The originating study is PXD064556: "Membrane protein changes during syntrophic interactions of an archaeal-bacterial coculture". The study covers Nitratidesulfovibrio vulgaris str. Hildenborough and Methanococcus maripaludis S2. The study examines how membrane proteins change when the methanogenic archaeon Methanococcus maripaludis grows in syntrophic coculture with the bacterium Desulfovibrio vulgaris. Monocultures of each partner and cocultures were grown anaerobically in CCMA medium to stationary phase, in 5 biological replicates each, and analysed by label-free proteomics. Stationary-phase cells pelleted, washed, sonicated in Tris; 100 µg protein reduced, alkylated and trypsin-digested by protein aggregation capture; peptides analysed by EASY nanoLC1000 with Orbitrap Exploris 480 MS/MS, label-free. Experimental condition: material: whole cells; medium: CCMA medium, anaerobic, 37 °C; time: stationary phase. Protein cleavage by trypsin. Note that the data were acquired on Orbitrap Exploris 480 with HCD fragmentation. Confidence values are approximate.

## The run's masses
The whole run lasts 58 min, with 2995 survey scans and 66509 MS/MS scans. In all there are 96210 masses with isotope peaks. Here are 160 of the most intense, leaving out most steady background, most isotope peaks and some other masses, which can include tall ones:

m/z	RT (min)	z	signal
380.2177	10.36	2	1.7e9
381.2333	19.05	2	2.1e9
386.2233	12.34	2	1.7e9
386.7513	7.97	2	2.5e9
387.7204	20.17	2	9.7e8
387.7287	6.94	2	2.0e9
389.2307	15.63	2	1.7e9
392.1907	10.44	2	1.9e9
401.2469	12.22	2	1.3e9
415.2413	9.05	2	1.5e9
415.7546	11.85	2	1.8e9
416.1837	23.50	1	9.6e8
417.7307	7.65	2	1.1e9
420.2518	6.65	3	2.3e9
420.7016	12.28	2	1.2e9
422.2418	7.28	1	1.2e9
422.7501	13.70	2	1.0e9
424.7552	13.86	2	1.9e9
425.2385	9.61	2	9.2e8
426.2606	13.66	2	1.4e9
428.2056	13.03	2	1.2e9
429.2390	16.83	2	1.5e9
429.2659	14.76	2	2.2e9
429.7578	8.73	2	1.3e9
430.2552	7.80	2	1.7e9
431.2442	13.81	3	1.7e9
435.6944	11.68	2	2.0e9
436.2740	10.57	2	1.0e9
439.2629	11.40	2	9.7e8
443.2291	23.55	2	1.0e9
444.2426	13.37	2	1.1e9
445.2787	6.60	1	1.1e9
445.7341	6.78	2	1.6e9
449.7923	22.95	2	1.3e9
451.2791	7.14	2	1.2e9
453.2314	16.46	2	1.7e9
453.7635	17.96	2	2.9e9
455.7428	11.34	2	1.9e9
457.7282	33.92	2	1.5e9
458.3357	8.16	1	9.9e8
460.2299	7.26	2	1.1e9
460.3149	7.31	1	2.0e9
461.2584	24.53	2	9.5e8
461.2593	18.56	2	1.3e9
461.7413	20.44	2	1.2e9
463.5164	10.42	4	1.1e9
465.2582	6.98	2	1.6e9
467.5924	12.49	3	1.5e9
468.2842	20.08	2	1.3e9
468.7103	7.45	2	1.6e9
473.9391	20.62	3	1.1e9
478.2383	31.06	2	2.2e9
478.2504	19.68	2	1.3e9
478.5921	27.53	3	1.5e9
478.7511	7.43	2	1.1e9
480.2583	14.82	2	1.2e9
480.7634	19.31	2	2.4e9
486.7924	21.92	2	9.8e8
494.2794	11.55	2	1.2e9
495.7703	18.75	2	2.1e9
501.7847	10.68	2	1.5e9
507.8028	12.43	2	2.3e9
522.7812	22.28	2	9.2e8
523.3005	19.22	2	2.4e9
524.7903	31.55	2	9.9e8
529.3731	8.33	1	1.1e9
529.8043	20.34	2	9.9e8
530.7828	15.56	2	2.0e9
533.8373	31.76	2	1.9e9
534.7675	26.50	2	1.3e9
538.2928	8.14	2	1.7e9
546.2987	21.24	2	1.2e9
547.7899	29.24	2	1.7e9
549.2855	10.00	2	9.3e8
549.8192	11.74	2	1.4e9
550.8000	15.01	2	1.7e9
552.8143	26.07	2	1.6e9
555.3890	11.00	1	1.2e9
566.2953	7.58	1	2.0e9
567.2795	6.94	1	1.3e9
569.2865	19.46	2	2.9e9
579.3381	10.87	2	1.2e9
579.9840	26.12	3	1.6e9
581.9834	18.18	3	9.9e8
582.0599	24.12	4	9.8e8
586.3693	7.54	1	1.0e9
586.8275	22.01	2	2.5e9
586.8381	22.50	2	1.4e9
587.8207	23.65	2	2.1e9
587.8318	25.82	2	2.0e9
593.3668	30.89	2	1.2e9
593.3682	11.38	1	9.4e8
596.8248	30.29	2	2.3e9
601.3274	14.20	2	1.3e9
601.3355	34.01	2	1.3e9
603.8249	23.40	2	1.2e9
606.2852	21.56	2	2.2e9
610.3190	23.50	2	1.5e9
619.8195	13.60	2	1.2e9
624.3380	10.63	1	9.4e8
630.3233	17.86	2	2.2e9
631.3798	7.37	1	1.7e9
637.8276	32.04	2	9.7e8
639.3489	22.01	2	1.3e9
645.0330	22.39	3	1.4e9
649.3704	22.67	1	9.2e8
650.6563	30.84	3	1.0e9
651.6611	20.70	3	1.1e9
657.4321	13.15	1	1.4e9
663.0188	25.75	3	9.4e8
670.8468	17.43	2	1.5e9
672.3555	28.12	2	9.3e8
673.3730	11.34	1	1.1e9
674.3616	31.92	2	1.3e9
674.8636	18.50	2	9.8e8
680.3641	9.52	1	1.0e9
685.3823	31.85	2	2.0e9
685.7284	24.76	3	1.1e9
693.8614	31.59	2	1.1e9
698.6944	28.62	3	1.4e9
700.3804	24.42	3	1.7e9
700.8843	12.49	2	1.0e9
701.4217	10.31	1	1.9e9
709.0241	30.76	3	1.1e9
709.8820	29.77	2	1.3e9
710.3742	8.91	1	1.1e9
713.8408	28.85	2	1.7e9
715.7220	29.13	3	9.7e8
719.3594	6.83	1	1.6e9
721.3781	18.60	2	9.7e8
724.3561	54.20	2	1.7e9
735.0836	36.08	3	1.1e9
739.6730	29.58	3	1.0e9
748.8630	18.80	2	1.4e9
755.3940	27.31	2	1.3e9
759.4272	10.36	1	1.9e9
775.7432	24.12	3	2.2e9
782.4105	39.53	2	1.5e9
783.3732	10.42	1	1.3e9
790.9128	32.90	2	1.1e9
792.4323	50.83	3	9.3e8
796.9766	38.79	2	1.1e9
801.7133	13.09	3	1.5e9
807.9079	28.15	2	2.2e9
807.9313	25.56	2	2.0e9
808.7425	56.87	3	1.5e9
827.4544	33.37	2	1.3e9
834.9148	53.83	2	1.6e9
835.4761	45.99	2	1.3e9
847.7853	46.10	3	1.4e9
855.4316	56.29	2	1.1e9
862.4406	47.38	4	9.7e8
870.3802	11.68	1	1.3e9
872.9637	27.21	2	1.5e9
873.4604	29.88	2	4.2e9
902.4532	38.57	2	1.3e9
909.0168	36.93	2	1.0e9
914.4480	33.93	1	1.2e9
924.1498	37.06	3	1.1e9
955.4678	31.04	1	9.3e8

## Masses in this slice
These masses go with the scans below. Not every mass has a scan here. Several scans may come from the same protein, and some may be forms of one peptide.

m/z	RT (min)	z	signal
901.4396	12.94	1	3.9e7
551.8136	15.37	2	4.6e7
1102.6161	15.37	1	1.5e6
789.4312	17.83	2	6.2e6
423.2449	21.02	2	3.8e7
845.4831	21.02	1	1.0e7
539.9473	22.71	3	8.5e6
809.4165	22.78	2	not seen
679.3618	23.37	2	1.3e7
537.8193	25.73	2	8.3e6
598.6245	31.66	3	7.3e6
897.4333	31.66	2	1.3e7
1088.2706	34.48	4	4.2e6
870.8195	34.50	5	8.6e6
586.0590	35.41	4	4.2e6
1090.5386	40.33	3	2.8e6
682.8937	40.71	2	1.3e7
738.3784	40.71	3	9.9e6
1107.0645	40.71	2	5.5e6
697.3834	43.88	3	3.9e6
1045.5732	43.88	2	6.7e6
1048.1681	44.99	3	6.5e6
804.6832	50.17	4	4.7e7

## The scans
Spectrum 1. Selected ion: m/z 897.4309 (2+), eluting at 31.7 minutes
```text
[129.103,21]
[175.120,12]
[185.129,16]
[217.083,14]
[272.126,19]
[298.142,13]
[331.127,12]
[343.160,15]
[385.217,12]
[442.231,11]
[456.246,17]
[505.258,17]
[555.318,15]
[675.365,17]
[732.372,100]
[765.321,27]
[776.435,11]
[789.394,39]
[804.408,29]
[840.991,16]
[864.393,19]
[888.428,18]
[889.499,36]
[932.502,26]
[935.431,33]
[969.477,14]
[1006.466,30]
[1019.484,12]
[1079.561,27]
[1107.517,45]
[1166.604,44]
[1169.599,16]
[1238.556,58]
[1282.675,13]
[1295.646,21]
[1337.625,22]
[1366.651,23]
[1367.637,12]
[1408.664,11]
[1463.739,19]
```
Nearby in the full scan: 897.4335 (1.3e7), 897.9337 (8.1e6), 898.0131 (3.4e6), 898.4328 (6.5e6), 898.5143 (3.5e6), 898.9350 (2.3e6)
Assignments:
175.12: y1
505.26: y5
675.37: y7
804.41: y8
932.50: y9
1079.56: y10
1166.60: y11
1295.65: y12
1463.74: y14
732.37: y14²⁺
789.39: y15²⁺
217.08: b2
331.13: b3
888.43: precursor-H2O²⁺
298.14: int. PAE
Hits:
1. SENPAESFKEAVMAAGR, probability 0.99
Source protein: fructose-bisphosphate aldolase (MMP0293, Q6M0H7, Methanococcus maripaludis)

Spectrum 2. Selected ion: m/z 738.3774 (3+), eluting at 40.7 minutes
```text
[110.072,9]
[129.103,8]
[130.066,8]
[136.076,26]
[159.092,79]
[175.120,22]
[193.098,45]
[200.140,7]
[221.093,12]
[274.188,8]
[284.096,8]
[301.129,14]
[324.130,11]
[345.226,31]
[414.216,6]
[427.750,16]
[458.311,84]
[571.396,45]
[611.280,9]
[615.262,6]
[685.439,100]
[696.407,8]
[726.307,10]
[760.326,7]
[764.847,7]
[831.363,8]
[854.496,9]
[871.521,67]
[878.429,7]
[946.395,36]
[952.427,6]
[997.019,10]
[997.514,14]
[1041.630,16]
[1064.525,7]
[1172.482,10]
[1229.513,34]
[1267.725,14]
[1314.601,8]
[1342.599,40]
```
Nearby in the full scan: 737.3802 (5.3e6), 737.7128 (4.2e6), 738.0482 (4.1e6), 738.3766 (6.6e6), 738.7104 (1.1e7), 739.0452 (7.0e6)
Assignments:
175.12: y1
274.19: y2
345.23: y3
458.31: y4
571.40: y5
685.44: y6
871.52: y7
1041.63: y9
1267.73: y11
997.02: y18²⁺
221.09: b2
760.33: b7
831.36: b8
946.40: b9
1172.48: b11
1229.51: b12
615.26: b12²⁺
1342.60: b13
764.85: b14²⁺
854.50: y7-NH3
427.75: y7-NH3²⁺
193.10: a2
1314.60: a13
301.13: int. WN
324.13: int. HAD
414.22: int. LWN
110.07: Imm-H
136.08: Imm-Y
159.09: Imm-W
997.51: y18²⁺ isotope
Hits:
1. GYDTSVHADPEGLWNIIAVR, probability 0.99
Source protein: UPF0033 domain-containing protein (DVU_1670, Q72BG6, Nitratidesulfovibrio vulgaris)

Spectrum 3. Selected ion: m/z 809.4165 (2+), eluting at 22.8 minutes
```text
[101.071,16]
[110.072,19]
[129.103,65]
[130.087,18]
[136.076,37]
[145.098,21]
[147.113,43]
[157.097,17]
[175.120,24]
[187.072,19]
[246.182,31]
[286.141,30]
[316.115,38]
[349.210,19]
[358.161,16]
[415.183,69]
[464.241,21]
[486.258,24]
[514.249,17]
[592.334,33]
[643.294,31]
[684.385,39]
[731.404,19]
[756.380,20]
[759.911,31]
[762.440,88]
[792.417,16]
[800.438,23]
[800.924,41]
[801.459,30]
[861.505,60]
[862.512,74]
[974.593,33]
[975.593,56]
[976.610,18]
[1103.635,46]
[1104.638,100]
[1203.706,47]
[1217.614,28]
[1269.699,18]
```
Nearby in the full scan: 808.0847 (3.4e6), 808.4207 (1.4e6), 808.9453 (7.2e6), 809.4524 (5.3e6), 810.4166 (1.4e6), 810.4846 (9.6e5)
Assignments:
147.11: y1
246.18: y2
1269.70: y10
129.10: y1-H2O
130.09: y1-NH3
101.07: Imm-Q
136.08: Imm-Y
Hits:
1. YGQNYKDINYIVK, probability 0.90
Source protein: fructose-bisphosphate aldolase (MMP0293, Q6M0H7, Methanococcus maripaludis)
Likely interfering peptide: VGEEVEIVGIKDTTK (2+), giving b2 157.10, b3 286.14, y3 349.21, b4 415.18, b5 514.25, y5 592.33, b6 643.29, b7 756.38, y7 762.44, y8 861.51, y9 974.59, y10 1103.64

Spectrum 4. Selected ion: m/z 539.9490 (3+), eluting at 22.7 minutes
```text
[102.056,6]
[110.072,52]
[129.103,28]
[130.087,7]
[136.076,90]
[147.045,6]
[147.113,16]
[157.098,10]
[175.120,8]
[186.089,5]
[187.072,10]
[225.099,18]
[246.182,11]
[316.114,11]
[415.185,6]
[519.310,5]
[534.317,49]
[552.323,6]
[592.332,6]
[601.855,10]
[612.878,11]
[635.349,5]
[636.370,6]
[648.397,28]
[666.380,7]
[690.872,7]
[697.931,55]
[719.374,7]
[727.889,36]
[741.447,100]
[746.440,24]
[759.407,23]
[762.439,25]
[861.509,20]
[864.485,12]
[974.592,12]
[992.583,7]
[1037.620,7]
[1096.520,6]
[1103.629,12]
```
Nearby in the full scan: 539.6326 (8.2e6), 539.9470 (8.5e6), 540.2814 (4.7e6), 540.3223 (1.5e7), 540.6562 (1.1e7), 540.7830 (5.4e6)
Assignments:
147.11: y1
246.18: y2
636.37: y5
864.49: y7
992.58: y8
635.35: y10²⁺
727.89: y12²⁺
1096.52: b9
129.10: y1-H2O
130.09: y1-NH3
690.87: y11-NH3²⁺
719.37: y12-NH3²⁺
136.08: Imm-Y
Hits:
1. YGQNYKDINYIVK, probability 0.99
Source protein: fructose-bisphosphate aldolase (MMP0293, Q6M0H7, Methanococcus maripaludis)
Likely interfering peptide: VGEEVEIVGIKDTTK (3+), giving b2 157.10, b4 415.19, y5 592.33, y7 762.44, y8 861.51, y9 974.59, y10 1103.63

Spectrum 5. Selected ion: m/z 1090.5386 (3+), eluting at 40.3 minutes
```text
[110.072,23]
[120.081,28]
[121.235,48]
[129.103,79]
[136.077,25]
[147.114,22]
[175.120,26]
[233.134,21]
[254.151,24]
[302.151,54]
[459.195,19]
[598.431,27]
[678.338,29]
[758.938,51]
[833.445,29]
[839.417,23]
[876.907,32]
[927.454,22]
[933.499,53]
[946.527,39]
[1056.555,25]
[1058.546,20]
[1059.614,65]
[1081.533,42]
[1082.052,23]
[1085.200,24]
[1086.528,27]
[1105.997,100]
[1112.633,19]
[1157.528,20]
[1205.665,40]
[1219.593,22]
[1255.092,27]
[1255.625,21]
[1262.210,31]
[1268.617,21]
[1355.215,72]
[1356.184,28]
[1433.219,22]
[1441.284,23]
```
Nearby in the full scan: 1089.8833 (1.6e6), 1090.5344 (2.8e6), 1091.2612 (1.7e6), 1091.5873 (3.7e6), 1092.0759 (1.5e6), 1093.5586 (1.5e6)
Assignments:
147.11: y1
876.91: y14²⁺
1106.00: y18²⁺
1268.62: y21²⁺
833.45: b7
946.53: b8
1059.61: b9
129.10: y1-H2O
459.20: int. PMET
110.07: Imm-H
120.08: Imm-F
136.08: Imm-Y
Hits:
1. KITFEDVLIPMETPESMHDEYVQNYLK, probability 0.90
Source protein: fructose-bisphosphate aldolase (MMP0293, Q6M0H7, Methanococcus maripaludis)

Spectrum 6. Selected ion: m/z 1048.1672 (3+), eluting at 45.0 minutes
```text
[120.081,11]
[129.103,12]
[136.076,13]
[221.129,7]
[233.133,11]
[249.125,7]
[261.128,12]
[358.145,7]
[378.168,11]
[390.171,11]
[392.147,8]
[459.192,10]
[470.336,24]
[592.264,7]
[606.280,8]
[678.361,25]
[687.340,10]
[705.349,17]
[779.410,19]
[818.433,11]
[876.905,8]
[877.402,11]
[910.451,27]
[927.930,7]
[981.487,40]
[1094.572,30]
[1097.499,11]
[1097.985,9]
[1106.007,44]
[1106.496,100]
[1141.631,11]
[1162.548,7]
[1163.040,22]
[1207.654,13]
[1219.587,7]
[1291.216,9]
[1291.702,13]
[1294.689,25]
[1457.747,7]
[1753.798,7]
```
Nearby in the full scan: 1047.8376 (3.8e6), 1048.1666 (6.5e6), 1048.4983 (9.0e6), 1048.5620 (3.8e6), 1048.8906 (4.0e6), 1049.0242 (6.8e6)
Assignments:
1753.80: y14
877.40: y14²⁺
927.93: y15²⁺
1106.50: y18²⁺
1163.04: y19²⁺
1219.59: y20²⁺
606.28: b5
705.35: b6
818.43: b7
129.10: y1-H2O
1097.50: y18-H2O²⁺
1097.99: y18-NH3²⁺
687.34: b6-H2O
1141.63: b10-H2O
358.15: int. PME
378.17: int. TFE
392.15: int. FED
120.08: Imm-F
136.08: Imm-Y
Hits:
1. ITFEDVLIPMETPESMHDEYVQN(+0.98)YLK, probability 0.30
2. ITFEDVLIPMETPESMHDEYVQ(+0.98)NYLK, probability 0.25
Positional isomers that this scan does not fully resolve.
Source protein: fructose-bisphosphate aldolase (MMP0293, Q6M0H7, Methanococcus maripaludis), if the peptide is right

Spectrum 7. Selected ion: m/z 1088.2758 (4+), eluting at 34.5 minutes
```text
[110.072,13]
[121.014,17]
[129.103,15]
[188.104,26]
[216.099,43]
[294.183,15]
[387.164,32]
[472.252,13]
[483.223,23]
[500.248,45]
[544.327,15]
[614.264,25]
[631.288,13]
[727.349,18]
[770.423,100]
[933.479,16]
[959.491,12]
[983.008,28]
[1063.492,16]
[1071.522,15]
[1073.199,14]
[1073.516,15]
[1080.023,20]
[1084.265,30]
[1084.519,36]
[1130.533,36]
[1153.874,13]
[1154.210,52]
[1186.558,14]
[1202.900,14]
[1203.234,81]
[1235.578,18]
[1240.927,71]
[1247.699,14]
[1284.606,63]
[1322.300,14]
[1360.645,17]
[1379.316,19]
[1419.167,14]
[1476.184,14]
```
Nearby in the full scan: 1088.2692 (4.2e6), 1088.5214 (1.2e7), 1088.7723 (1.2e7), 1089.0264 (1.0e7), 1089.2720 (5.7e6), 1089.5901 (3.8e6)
Assignments:
294.18: y2
544.33: y4
770.42: y6
1071.52: y9
1153.87: y30³⁺
1202.90: y31³⁺
216.10: b2
387.16: b4
500.25: b5
631.29: b6
129.10: y1-H2O
483.22: b5-NH3
614.26: b6-NH3
727.35: b7-NH3
188.10: a2
472.25: a5
110.07: Imm-H
1154.21: y30³⁺ isotope
Hits:
1. NTGNLMLFAGDQKIEHLNNDFYGENISKDDADPEHLFK, probability 0.90
Source protein: fructose-bisphosphate aldolase (MMP0293, Q6M0H7, Methanococcus maripaludis)

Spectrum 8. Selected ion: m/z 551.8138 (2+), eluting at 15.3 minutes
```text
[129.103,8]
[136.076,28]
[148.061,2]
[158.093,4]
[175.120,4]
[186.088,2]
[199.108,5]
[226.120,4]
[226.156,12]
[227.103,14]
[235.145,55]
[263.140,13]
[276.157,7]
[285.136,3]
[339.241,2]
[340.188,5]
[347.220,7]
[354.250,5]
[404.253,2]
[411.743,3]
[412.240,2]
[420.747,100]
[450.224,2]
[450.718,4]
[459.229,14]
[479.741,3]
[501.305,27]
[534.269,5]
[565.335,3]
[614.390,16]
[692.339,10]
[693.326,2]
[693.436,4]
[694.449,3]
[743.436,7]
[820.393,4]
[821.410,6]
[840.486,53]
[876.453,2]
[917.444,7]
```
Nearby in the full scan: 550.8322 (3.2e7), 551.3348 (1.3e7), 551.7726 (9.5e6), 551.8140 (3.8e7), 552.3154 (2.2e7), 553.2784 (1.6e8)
Assignments:
148.06: y1
276.16: y2
404.25: y3
501.31: y4
614.39: y5
743.44: y6
840.49: y7
420.75: y7²⁺
263.14: b2
411.74: y7-H2O²⁺
235.15: a2
199.11: int. PE-CO
226.16: int. PK
227.10: int. PE
339.24: int. LPK
340.19: int. PEL
354.25: int. PKK
565.34: int. PELPK
693.44: int. PELPKK
136.08: Imm-Y
Hits:
1. YVPELPKKE, probability 0.99
Source protein: Tetrahydromethanopterin S-methyltransferase subunit C (mtrC, Q6LWZ2, Methanococcus maripaludis)

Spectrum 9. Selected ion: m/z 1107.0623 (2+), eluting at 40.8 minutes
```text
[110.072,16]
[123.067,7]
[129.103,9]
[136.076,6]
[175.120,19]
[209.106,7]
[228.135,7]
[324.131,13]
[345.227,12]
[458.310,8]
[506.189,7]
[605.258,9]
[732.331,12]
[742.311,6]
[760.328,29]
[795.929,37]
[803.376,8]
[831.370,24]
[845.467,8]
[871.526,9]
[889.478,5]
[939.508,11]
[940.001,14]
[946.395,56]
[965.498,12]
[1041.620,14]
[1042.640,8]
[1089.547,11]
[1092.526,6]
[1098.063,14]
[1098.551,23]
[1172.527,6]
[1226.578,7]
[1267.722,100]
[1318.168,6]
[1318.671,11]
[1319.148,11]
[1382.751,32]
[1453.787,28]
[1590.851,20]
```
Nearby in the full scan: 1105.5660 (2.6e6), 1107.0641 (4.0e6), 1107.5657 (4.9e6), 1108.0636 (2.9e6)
The same neutral mass as scan 2, in a different charge state and at about the same time. Recurring here: that scan's b8, b9, y1, y3, y4, y7, y9 and y11.
Assignments:
175.12: y1
345.23: y3
458.31: y4
871.53: y7
1041.62: y9
1267.72: y11
1382.75: y12
1453.79: y13
1590.85: y14
795.93: y14²⁺
845.47: y15²⁺
939.51: y17²⁺
760.33: b7
831.37: b8
946.40: b9
506.19: b5-H2O
605.26: b6-H2O
732.33: a7
803.38: a8
1098.06: precursor-H2O²⁺
1098.55: precursor-NH3²⁺
209.11: int. HA
228.14: int. NI
324.13: int. HAD
110.07: Imm-H
136.08: Imm-Y
Hits:
1. GYDTSVHADPEGLWNIIAVR, probability 0.99
Source protein: UPF0033 domain-containing protein (DVU_1670, Q72BG6, Nitratidesulfovibrio vulgaris)

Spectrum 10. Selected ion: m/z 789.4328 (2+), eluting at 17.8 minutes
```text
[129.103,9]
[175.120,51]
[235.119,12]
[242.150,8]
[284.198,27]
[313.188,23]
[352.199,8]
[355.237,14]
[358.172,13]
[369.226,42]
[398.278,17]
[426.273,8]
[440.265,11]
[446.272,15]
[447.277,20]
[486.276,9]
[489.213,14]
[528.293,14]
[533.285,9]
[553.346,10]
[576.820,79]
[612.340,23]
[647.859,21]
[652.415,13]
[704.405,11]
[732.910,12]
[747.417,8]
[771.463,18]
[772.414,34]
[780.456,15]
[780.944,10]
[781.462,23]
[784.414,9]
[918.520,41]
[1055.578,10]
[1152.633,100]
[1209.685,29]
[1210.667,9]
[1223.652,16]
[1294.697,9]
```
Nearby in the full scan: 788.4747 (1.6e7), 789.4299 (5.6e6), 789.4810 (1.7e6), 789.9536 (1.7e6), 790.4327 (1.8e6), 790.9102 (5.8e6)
Assignments: -
Hits: not identified

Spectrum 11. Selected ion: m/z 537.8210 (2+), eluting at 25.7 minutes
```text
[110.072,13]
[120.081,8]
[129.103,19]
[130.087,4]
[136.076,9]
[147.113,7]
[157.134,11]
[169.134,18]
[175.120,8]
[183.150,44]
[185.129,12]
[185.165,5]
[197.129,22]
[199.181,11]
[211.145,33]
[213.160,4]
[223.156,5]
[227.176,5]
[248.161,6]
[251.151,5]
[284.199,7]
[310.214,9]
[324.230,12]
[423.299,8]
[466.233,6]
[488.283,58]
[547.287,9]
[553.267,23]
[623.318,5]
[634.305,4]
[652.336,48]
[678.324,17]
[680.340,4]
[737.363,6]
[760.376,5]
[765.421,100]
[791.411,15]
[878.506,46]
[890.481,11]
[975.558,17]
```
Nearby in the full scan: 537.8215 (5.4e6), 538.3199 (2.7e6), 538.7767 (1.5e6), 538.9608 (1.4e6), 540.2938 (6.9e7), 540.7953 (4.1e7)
Assignments:
147.11: y1
248.16: y2
466.23: y4
553.27: y5
652.34: y6
765.42: y7
878.51: y8
975.56: y9
488.28: y9²⁺
197.13: b2
310.21: b3
423.30: b4
129.10: y1-H2O
130.09: y1-NH3
169.13: a2
183.15: int. PI-CO
185.17: int. IV-CO
199.18: int. II-CO
211.15: int. PI
213.16: int. IV
227.18: int. II
324.23: int. PII
Hits:
1. VPIIVSSMTK, probability 0.99
Source protein: Tetrahydromethanopterin S-methyltransferase subunit C (mtrC, Q6LWZ2, Methanococcus maripaludis)
Likely interfering peptide: AIVLMAEATR (2+), giving y1 175.12, b2 185.13, b3 284.20, y5 547.29, y6 678.32, y7 791.41, y8 890.48

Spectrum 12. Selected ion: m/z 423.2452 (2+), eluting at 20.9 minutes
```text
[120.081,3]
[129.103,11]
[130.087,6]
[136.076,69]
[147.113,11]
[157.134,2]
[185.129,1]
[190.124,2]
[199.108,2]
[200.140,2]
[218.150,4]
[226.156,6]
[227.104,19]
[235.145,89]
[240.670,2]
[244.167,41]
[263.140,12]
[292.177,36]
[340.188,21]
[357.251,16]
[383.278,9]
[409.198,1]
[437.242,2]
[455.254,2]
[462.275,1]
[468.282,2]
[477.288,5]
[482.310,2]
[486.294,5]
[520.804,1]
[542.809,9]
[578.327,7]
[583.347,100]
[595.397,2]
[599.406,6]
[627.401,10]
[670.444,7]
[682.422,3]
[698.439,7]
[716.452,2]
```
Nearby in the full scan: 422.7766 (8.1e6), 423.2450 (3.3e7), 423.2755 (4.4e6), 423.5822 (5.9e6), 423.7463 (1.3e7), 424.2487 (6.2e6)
Compared with scan 8, this peptide measures about 257.14 Da lighter. The peaks in common include that scan's b2. Shifted by that mass: that scan's y3 to 147.11 (y1 here), y4 to 244.17 (y2 here), y5 to 357.25 (y3 here), y6 to 486.29 (y4 here), y7 to 583.35 (y5 here).
Assignments:
147.11: y1
244.17: y2
357.25: y3
486.29: y4
583.35: y5
292.18: y5²⁺
682.42: y6
263.14: b2
129.10: y1-H2O
130.09: y1-NH3
226.16: y2-H2O
468.28: y4-H2O
235.15: a2
199.11: int. PE-CO
227.10: int. PE
340.19: int. PEL
437.24: int. PELP
136.08: Imm-Y
Hits:
1. YVPELPK, probability 0.99
Source protein: Tetrahydromethanopterin S-methyltransferase subunit C (mtrC, Q6LWZ2, Methanococcus maripaludis)
Likely interfering peptide: RLLPFAK (2+), giving y2 218.15, b3 383.28, y4 462.28, b5 627.40, b6 698.44

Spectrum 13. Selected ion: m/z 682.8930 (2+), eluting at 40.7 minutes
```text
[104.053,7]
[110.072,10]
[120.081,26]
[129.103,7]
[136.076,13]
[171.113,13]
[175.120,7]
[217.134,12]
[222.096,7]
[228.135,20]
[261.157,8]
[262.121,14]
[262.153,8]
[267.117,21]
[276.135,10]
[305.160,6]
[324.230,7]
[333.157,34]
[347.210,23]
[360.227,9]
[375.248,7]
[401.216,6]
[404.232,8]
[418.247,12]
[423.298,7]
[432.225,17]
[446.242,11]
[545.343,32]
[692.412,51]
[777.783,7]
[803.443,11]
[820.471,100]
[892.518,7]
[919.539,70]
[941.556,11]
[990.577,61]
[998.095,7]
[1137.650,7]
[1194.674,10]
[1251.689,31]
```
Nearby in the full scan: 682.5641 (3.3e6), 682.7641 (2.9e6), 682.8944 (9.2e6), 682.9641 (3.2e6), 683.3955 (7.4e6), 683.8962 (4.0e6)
Assignments:
175.12: y1
262.15: y2
545.34: y5
692.41: y6
820.47: y7
919.54: y8
990.58: y9
1137.65: y10
1194.67: y11
1251.69: y12
171.11: b2
228.14: b3
446.24: b5
803.44: y7-NH3
418.25: a5
262.12: int. GGF
276.14: int. QF
333.16: int. QFG
432.23: int. VQFG
120.08: Imm-F
Hits:
1. IGGFAVQFGLLSR, probability 0.75
2. IGGFAVQFGLISR, probability 0.25
Mass alone cannot separate the I and L versions.
Source protein: fructose-bisphosphate aldolase (MMP0293, Q6M0H7, Methanococcus maripaludis)

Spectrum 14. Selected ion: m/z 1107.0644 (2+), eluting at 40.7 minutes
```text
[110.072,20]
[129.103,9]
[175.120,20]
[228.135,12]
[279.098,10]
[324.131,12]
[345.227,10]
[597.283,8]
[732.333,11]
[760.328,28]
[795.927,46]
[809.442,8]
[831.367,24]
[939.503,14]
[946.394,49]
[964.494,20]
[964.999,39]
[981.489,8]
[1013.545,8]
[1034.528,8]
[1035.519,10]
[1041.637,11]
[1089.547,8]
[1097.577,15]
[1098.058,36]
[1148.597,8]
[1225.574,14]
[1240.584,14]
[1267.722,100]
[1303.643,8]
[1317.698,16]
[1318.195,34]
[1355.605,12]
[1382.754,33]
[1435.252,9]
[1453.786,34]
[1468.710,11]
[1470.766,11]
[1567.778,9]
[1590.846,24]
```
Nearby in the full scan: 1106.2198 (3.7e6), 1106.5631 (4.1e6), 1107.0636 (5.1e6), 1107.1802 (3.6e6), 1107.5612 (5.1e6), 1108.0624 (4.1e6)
The same neutral mass as scan 2, at another charge and at about the same time. Recurring here: scan 2's b7, b8, b9, y1, y3 and y11.
Assignments:
175.12: y1
345.23: y3
1267.72: y11
1382.75: y12
1453.79: y13
1590.85: y14
795.93: y14²⁺
939.50: y17²⁺
760.33: b7
831.37: b8
946.39: b9
732.33: a7
1098.06: precursor-H2O²⁺
279.10: int. YD
324.13: int. HAD
110.07: Imm-H
Hits:
1. GYDTSVHADPEGLWNIIAVR, probability 0.90
Source protein: UPF0033 domain-containing protein (DVU_1670, Q72BG6, Nitratidesulfovibrio vulgaris)
Likely interfering peptide: VQGNAQDGVGNTMDGGHIVIDGMAGDVLGYAMR (3+), giving b2 228.14, y5 597.28, y7 809.44, y9 981.49, y12 1240.58, y15 1567.78

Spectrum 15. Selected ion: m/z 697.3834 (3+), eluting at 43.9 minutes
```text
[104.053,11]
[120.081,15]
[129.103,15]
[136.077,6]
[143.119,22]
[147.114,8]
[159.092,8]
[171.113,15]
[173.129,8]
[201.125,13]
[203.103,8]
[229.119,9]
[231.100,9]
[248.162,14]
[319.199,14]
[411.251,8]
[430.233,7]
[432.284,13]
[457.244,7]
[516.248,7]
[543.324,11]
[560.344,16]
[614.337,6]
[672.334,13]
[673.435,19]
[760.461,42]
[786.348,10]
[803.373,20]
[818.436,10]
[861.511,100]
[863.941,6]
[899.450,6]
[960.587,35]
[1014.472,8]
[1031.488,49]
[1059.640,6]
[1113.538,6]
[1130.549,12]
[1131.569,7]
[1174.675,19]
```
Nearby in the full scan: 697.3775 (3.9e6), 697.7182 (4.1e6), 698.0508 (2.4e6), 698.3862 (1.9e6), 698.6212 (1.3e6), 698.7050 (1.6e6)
Assignments:
147.11: y1
248.16: y2
319.20: y3
432.28: y4
560.34: y5
673.44: y6
760.46: y7
861.51: y8
960.59: y9
1059.64: y10
1174.68: y11
171.11: b2
457.24: b5
672.33: b7
803.37: b8
1031.49: b10
1130.55: b11
129.10: y1-H2O
543.32: y5-NH3
786.35: b8-NH3
1014.47: b10-NH3
1113.54: b11-NH3
143.12: a2
173.13: int. VT-CO
201.13: int. VT
203.10: int. TT
229.12: int. LD
430.23: int. TSLQ
104.05: Imm-M
Hits:
1. AVGQTTNMLDVVTSLQLATK, probability 0.99
Source protein: UPF0033 domain-containing protein (DVU_1670, Q72BG6, Nitratidesulfovibrio vulgaris)

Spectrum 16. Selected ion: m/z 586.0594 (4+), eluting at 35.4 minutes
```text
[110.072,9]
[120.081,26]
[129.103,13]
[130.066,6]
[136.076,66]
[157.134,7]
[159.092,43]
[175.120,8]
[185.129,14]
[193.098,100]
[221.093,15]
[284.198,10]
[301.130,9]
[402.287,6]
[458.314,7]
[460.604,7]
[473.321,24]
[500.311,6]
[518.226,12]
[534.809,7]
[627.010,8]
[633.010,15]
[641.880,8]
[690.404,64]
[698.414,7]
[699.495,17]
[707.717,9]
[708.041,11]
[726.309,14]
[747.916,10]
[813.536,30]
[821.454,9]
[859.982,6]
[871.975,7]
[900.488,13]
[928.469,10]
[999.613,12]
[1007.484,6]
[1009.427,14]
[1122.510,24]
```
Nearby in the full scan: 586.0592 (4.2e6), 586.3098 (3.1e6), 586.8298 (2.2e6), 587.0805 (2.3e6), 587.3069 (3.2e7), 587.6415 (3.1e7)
Relative to scan 2, this peptide measures about 128.10 Da heavier. Recurring here: scan 2's b2. Moved by the same mass: that scan's y2 to 402.29 (y3 here), y3 to 473.32 (y4 here), y5 to 699.50 (y6 here), y6 to 813.54 (y7 here), y7 to 999.61 (y8 here).
Assignments:
402.29: y3
473.32: y4
699.50: y6
813.54: y7
999.61: y8
500.31: y8²⁺
698.41: y12²⁺
859.98: y15²⁺
707.72: y19³⁺
221.09: b2
129.10: y1-H2O
900.49: y16-H2O²⁺
193.10: a2
157.13: int. IA-CO
185.13: int. IA
284.20: int. IAV
301.13: int. WN
110.07: Imm-H
136.08: Imm-Y
159.09: Imm-W
Hits:
1. GYDTSVHADPEGLWNIIAVRK, probability 0.90
Source protein: UPF0033 domain-containing protein (DVU_1670, Q72BG6, Nitratidesulfovibrio vulgaris)

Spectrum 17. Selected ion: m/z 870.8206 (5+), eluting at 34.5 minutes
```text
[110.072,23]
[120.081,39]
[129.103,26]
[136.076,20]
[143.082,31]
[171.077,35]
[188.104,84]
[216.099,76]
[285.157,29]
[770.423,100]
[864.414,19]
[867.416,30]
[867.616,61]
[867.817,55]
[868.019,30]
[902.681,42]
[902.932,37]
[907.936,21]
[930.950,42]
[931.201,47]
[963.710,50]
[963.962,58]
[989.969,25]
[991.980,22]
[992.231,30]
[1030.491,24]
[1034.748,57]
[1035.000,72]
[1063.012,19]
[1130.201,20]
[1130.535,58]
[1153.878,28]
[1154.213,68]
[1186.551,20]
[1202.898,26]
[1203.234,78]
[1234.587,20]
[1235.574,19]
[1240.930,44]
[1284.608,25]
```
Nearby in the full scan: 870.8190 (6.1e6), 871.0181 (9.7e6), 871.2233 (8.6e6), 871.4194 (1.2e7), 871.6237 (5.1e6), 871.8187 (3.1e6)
Same neutral mass as scan 7, in a different charge state and at about the same time. Recurring here: scan 7's b2, y6, y30³⁺ and y31³⁺.
Assignments:
770.42: y6
1186.55: y10
907.94: y16²⁺
1063.01: y18²⁺
1130.20: y29³⁺
1153.88: y30³⁺
1202.90: y31³⁺
216.10: b2
129.10: y1-H2O
188.10: a2
867.42: precursor-NH3⁵⁺
285.16: int. GNL
110.07: Imm-H
120.08: Imm-F
136.08: Imm-Y
867.62: precursor-NH3⁵⁺ isotope
867.82: precursor-NH3⁵⁺ 2nd isotope
868.02: precursor-NH3⁵⁺ 3rd isotope
1130.54: y29³⁺ isotope
1154.21: y30³⁺ isotope
1203.23: y31³⁺ isotope
Hits:
1. NTGNLMLFAGDQKIEHLNNDFYGENISKDDADPEHLFK, probability 0.60
Source protein: fructose-bisphosphate aldolase (MMP0293, Q6M0H7, Methanococcus maripaludis), if the peptide is right

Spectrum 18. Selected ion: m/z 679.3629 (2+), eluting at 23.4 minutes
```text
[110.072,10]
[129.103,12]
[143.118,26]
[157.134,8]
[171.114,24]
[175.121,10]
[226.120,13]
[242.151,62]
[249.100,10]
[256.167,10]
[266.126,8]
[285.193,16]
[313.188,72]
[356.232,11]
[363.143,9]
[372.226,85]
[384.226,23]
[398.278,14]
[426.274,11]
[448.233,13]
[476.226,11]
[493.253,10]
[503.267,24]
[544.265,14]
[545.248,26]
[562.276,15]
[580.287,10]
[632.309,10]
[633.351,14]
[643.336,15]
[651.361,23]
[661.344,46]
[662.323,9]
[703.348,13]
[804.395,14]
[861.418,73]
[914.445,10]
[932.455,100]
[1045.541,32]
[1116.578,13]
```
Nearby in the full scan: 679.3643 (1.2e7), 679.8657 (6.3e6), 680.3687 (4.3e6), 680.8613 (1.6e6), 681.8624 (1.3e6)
Assignments:
372.23: y3
503.27: y4
632.31: y5
703.35: y6
804.40: y7
861.42: y8
932.46: y9
1045.54: y10
1116.58: y11
171.11: b2
242.15: b3
313.19: b4
426.27: b5
129.10: y1-H2O
914.45: y9-H2O
143.12: a2
285.19: a4
398.28: a5
226.12: int. PQ
256.17: int. IAA
Hits:
1. GIAAIAGTAEMPQK, probability 0.99
Source protein: UPF0033 domain-containing protein (DVU_1670, Q72BG6, Nitratidesulfovibrio vulgaris)

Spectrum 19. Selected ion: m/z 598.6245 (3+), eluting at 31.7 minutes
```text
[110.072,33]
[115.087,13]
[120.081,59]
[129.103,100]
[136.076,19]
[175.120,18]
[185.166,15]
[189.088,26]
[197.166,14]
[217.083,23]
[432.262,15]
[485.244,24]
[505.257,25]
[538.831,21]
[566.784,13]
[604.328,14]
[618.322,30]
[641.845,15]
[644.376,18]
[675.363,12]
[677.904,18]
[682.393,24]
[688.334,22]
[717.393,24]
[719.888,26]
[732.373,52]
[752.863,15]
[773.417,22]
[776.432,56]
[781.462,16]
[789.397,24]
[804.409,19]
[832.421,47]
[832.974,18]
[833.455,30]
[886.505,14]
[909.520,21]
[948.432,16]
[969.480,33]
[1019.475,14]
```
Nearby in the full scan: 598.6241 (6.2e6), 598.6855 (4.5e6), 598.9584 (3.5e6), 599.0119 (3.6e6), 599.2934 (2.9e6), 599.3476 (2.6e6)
The same neutral mass as scan 1, in a different charge state and at about the same time. Recurring here: that scan's b2, y1, y5, y7, y8, y14²⁺ and y15²⁺.
Assignments:
175.12: y1
505.26: y5
604.33: y6
675.36: y7
804.41: y8
732.37: y14²⁺
789.40: y15²⁺
217.08: b2
189.09: a2
120.08: Imm-F
Hits:
1. SENPAESFKEAVMAAGR, probability 0.90
Source protein: fructose-bisphosphate aldolase (MMP0293, Q6M0H7, Methanococcus maripaludis)

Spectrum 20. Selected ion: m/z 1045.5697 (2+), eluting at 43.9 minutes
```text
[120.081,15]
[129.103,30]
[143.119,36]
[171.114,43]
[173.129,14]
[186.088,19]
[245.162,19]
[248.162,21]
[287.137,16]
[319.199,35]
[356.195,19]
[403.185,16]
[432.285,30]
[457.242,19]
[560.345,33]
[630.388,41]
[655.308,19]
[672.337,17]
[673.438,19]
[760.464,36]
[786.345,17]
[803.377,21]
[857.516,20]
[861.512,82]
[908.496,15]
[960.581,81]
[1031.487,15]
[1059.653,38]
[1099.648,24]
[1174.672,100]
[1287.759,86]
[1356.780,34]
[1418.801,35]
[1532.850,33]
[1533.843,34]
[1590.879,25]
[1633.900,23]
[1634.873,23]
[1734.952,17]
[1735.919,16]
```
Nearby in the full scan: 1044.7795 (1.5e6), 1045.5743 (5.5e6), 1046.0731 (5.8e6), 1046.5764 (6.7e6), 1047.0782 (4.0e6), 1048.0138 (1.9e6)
Same neutral mass as scan 15, in a different charge state and at about the same time. The peaks in common include that scan's y4, y5, y6, y7, y8, y9, y10 and y11.
Assignments:
248.16: y2
319.20: y3
432.29: y4
560.35: y5
673.44: y6
760.46: y7
861.51: y8
960.58: y9
1059.65: y10
1174.67: y11
1287.76: y12
1418.80: y13
1532.85: y14
1633.90: y15
1734.95: y16
171.11: b2
356.20: b4
457.24: b5
672.34: b7
803.38: b8
1031.49: b10
129.10: y1-H2O
655.31: b7-NH3
786.35: b8-NH3
143.12: a2
186.09: int. GQ
287.14: int. GQT
1533.84: y14 isotope
Hits:
1. AVGQTTNMLDVVTSLQLATK, probability 0.99
Source protein: UPF0033 domain-containing protein (DVU_1670, Q72BG6, Nitratidesulfovibrio vulgaris)

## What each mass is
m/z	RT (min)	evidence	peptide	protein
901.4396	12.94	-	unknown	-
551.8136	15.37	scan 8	YVPELPKKE	mtrC
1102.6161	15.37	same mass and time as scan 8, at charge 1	YVPELPKKE	mtrC
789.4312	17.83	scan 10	unknown	-
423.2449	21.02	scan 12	YVPELPK	mtrC
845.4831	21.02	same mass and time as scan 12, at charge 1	YVPELPK	mtrC
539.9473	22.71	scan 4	YGQNYKDINYIVK	fructose-bisphosphate aldolase (Q6M0H7)
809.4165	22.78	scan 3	YGQNYKDINYIVK	fructose-bisphosphate aldolase (Q6M0H7)
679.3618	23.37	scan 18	GIAAIAGTAEMPQK	UPF0033 domain-containing protein (Q72BG6)
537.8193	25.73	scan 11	VPIIVSSMTK	mtrC
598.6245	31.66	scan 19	SENPAESFKEAVMAAGR	fructose-bisphosphate aldolase (Q6M0H7)
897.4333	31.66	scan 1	SENPAESFKEAVMAAGR	fructose-bisphosphate aldolase (Q6M0H7)
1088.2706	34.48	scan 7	NTGNLMLFAGDQKIEHLNNDFYGENISKDDADPEHLFK	fructose-bisphosphate aldolase (Q6M0H7)
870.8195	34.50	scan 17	NTGNLMLFAGDQKIEHLNNDFYGENISKDDADPEHLFK (uncertain)	fructose-bisphosphate aldolase (Q6M0H7), if the peptide is right
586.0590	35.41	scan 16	GYDTSVHADPEGLWNIIAVRK	UPF0033 domain-containing protein (Q72BG6)
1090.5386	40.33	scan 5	KITFEDVLIPMETPESMHDEYVQNYLK	fructose-bisphosphate aldolase (Q6M0H7)
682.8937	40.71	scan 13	IGGFAVQFGLLSR (I or L uncertain)	fructose-bisphosphate aldolase (Q6M0H7)
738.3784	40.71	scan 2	GYDTSVHADPEGLWNIIAVR	UPF0033 domain-containing protein (Q72BG6)
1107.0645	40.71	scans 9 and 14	GYDTSVHADPEGLWNIIAVR	UPF0033 domain-containing protein (Q72BG6)
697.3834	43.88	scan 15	AVGQTTNMLDVVTSLQLATK	UPF0033 domain-containing protein (Q72BG6)
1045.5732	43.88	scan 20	AVGQTTNMLDVVTSLQLATK	UPF0033 domain-containing protein (Q72BG6)
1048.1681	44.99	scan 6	ITFEDVLIPMETPESMHDEYVQN(+0.98)YLK (only a guess)	fructose-bisphosphate aldolase (Q6M0H7), if the peptide is right
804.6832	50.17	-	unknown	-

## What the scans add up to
- Scans 1, 3, 4, 5, 7, 13 and 19: 5 peptides of fructose-bisphosphate aldolase (MMP0293, Q6M0H7, Methanococcus maripaludis). These scans cover residues 4-30, 34-71, 78-103 and 217-233 of its 308 residues. Scans 6 and 17 may belong here too.
- Scans 2, 9, 14, 15, 16, 18 and 20: 4 peptides of UPF0033 domain-containing protein (DVU_1670, Q72BG6, Nitratidesulfovibrio vulgaris). These scans cover residues 53-73, 90-103 and 189-208 of its 212 residues.
- Scans 8, 11 and 12: 3 peptides of Tetrahydromethanopterin S-methyltransferase subunit C (mtrC, Q6LWZ2, Methanococcus maripaludis). These scans cover residues 130-139 and 254-262 of its 262 residues.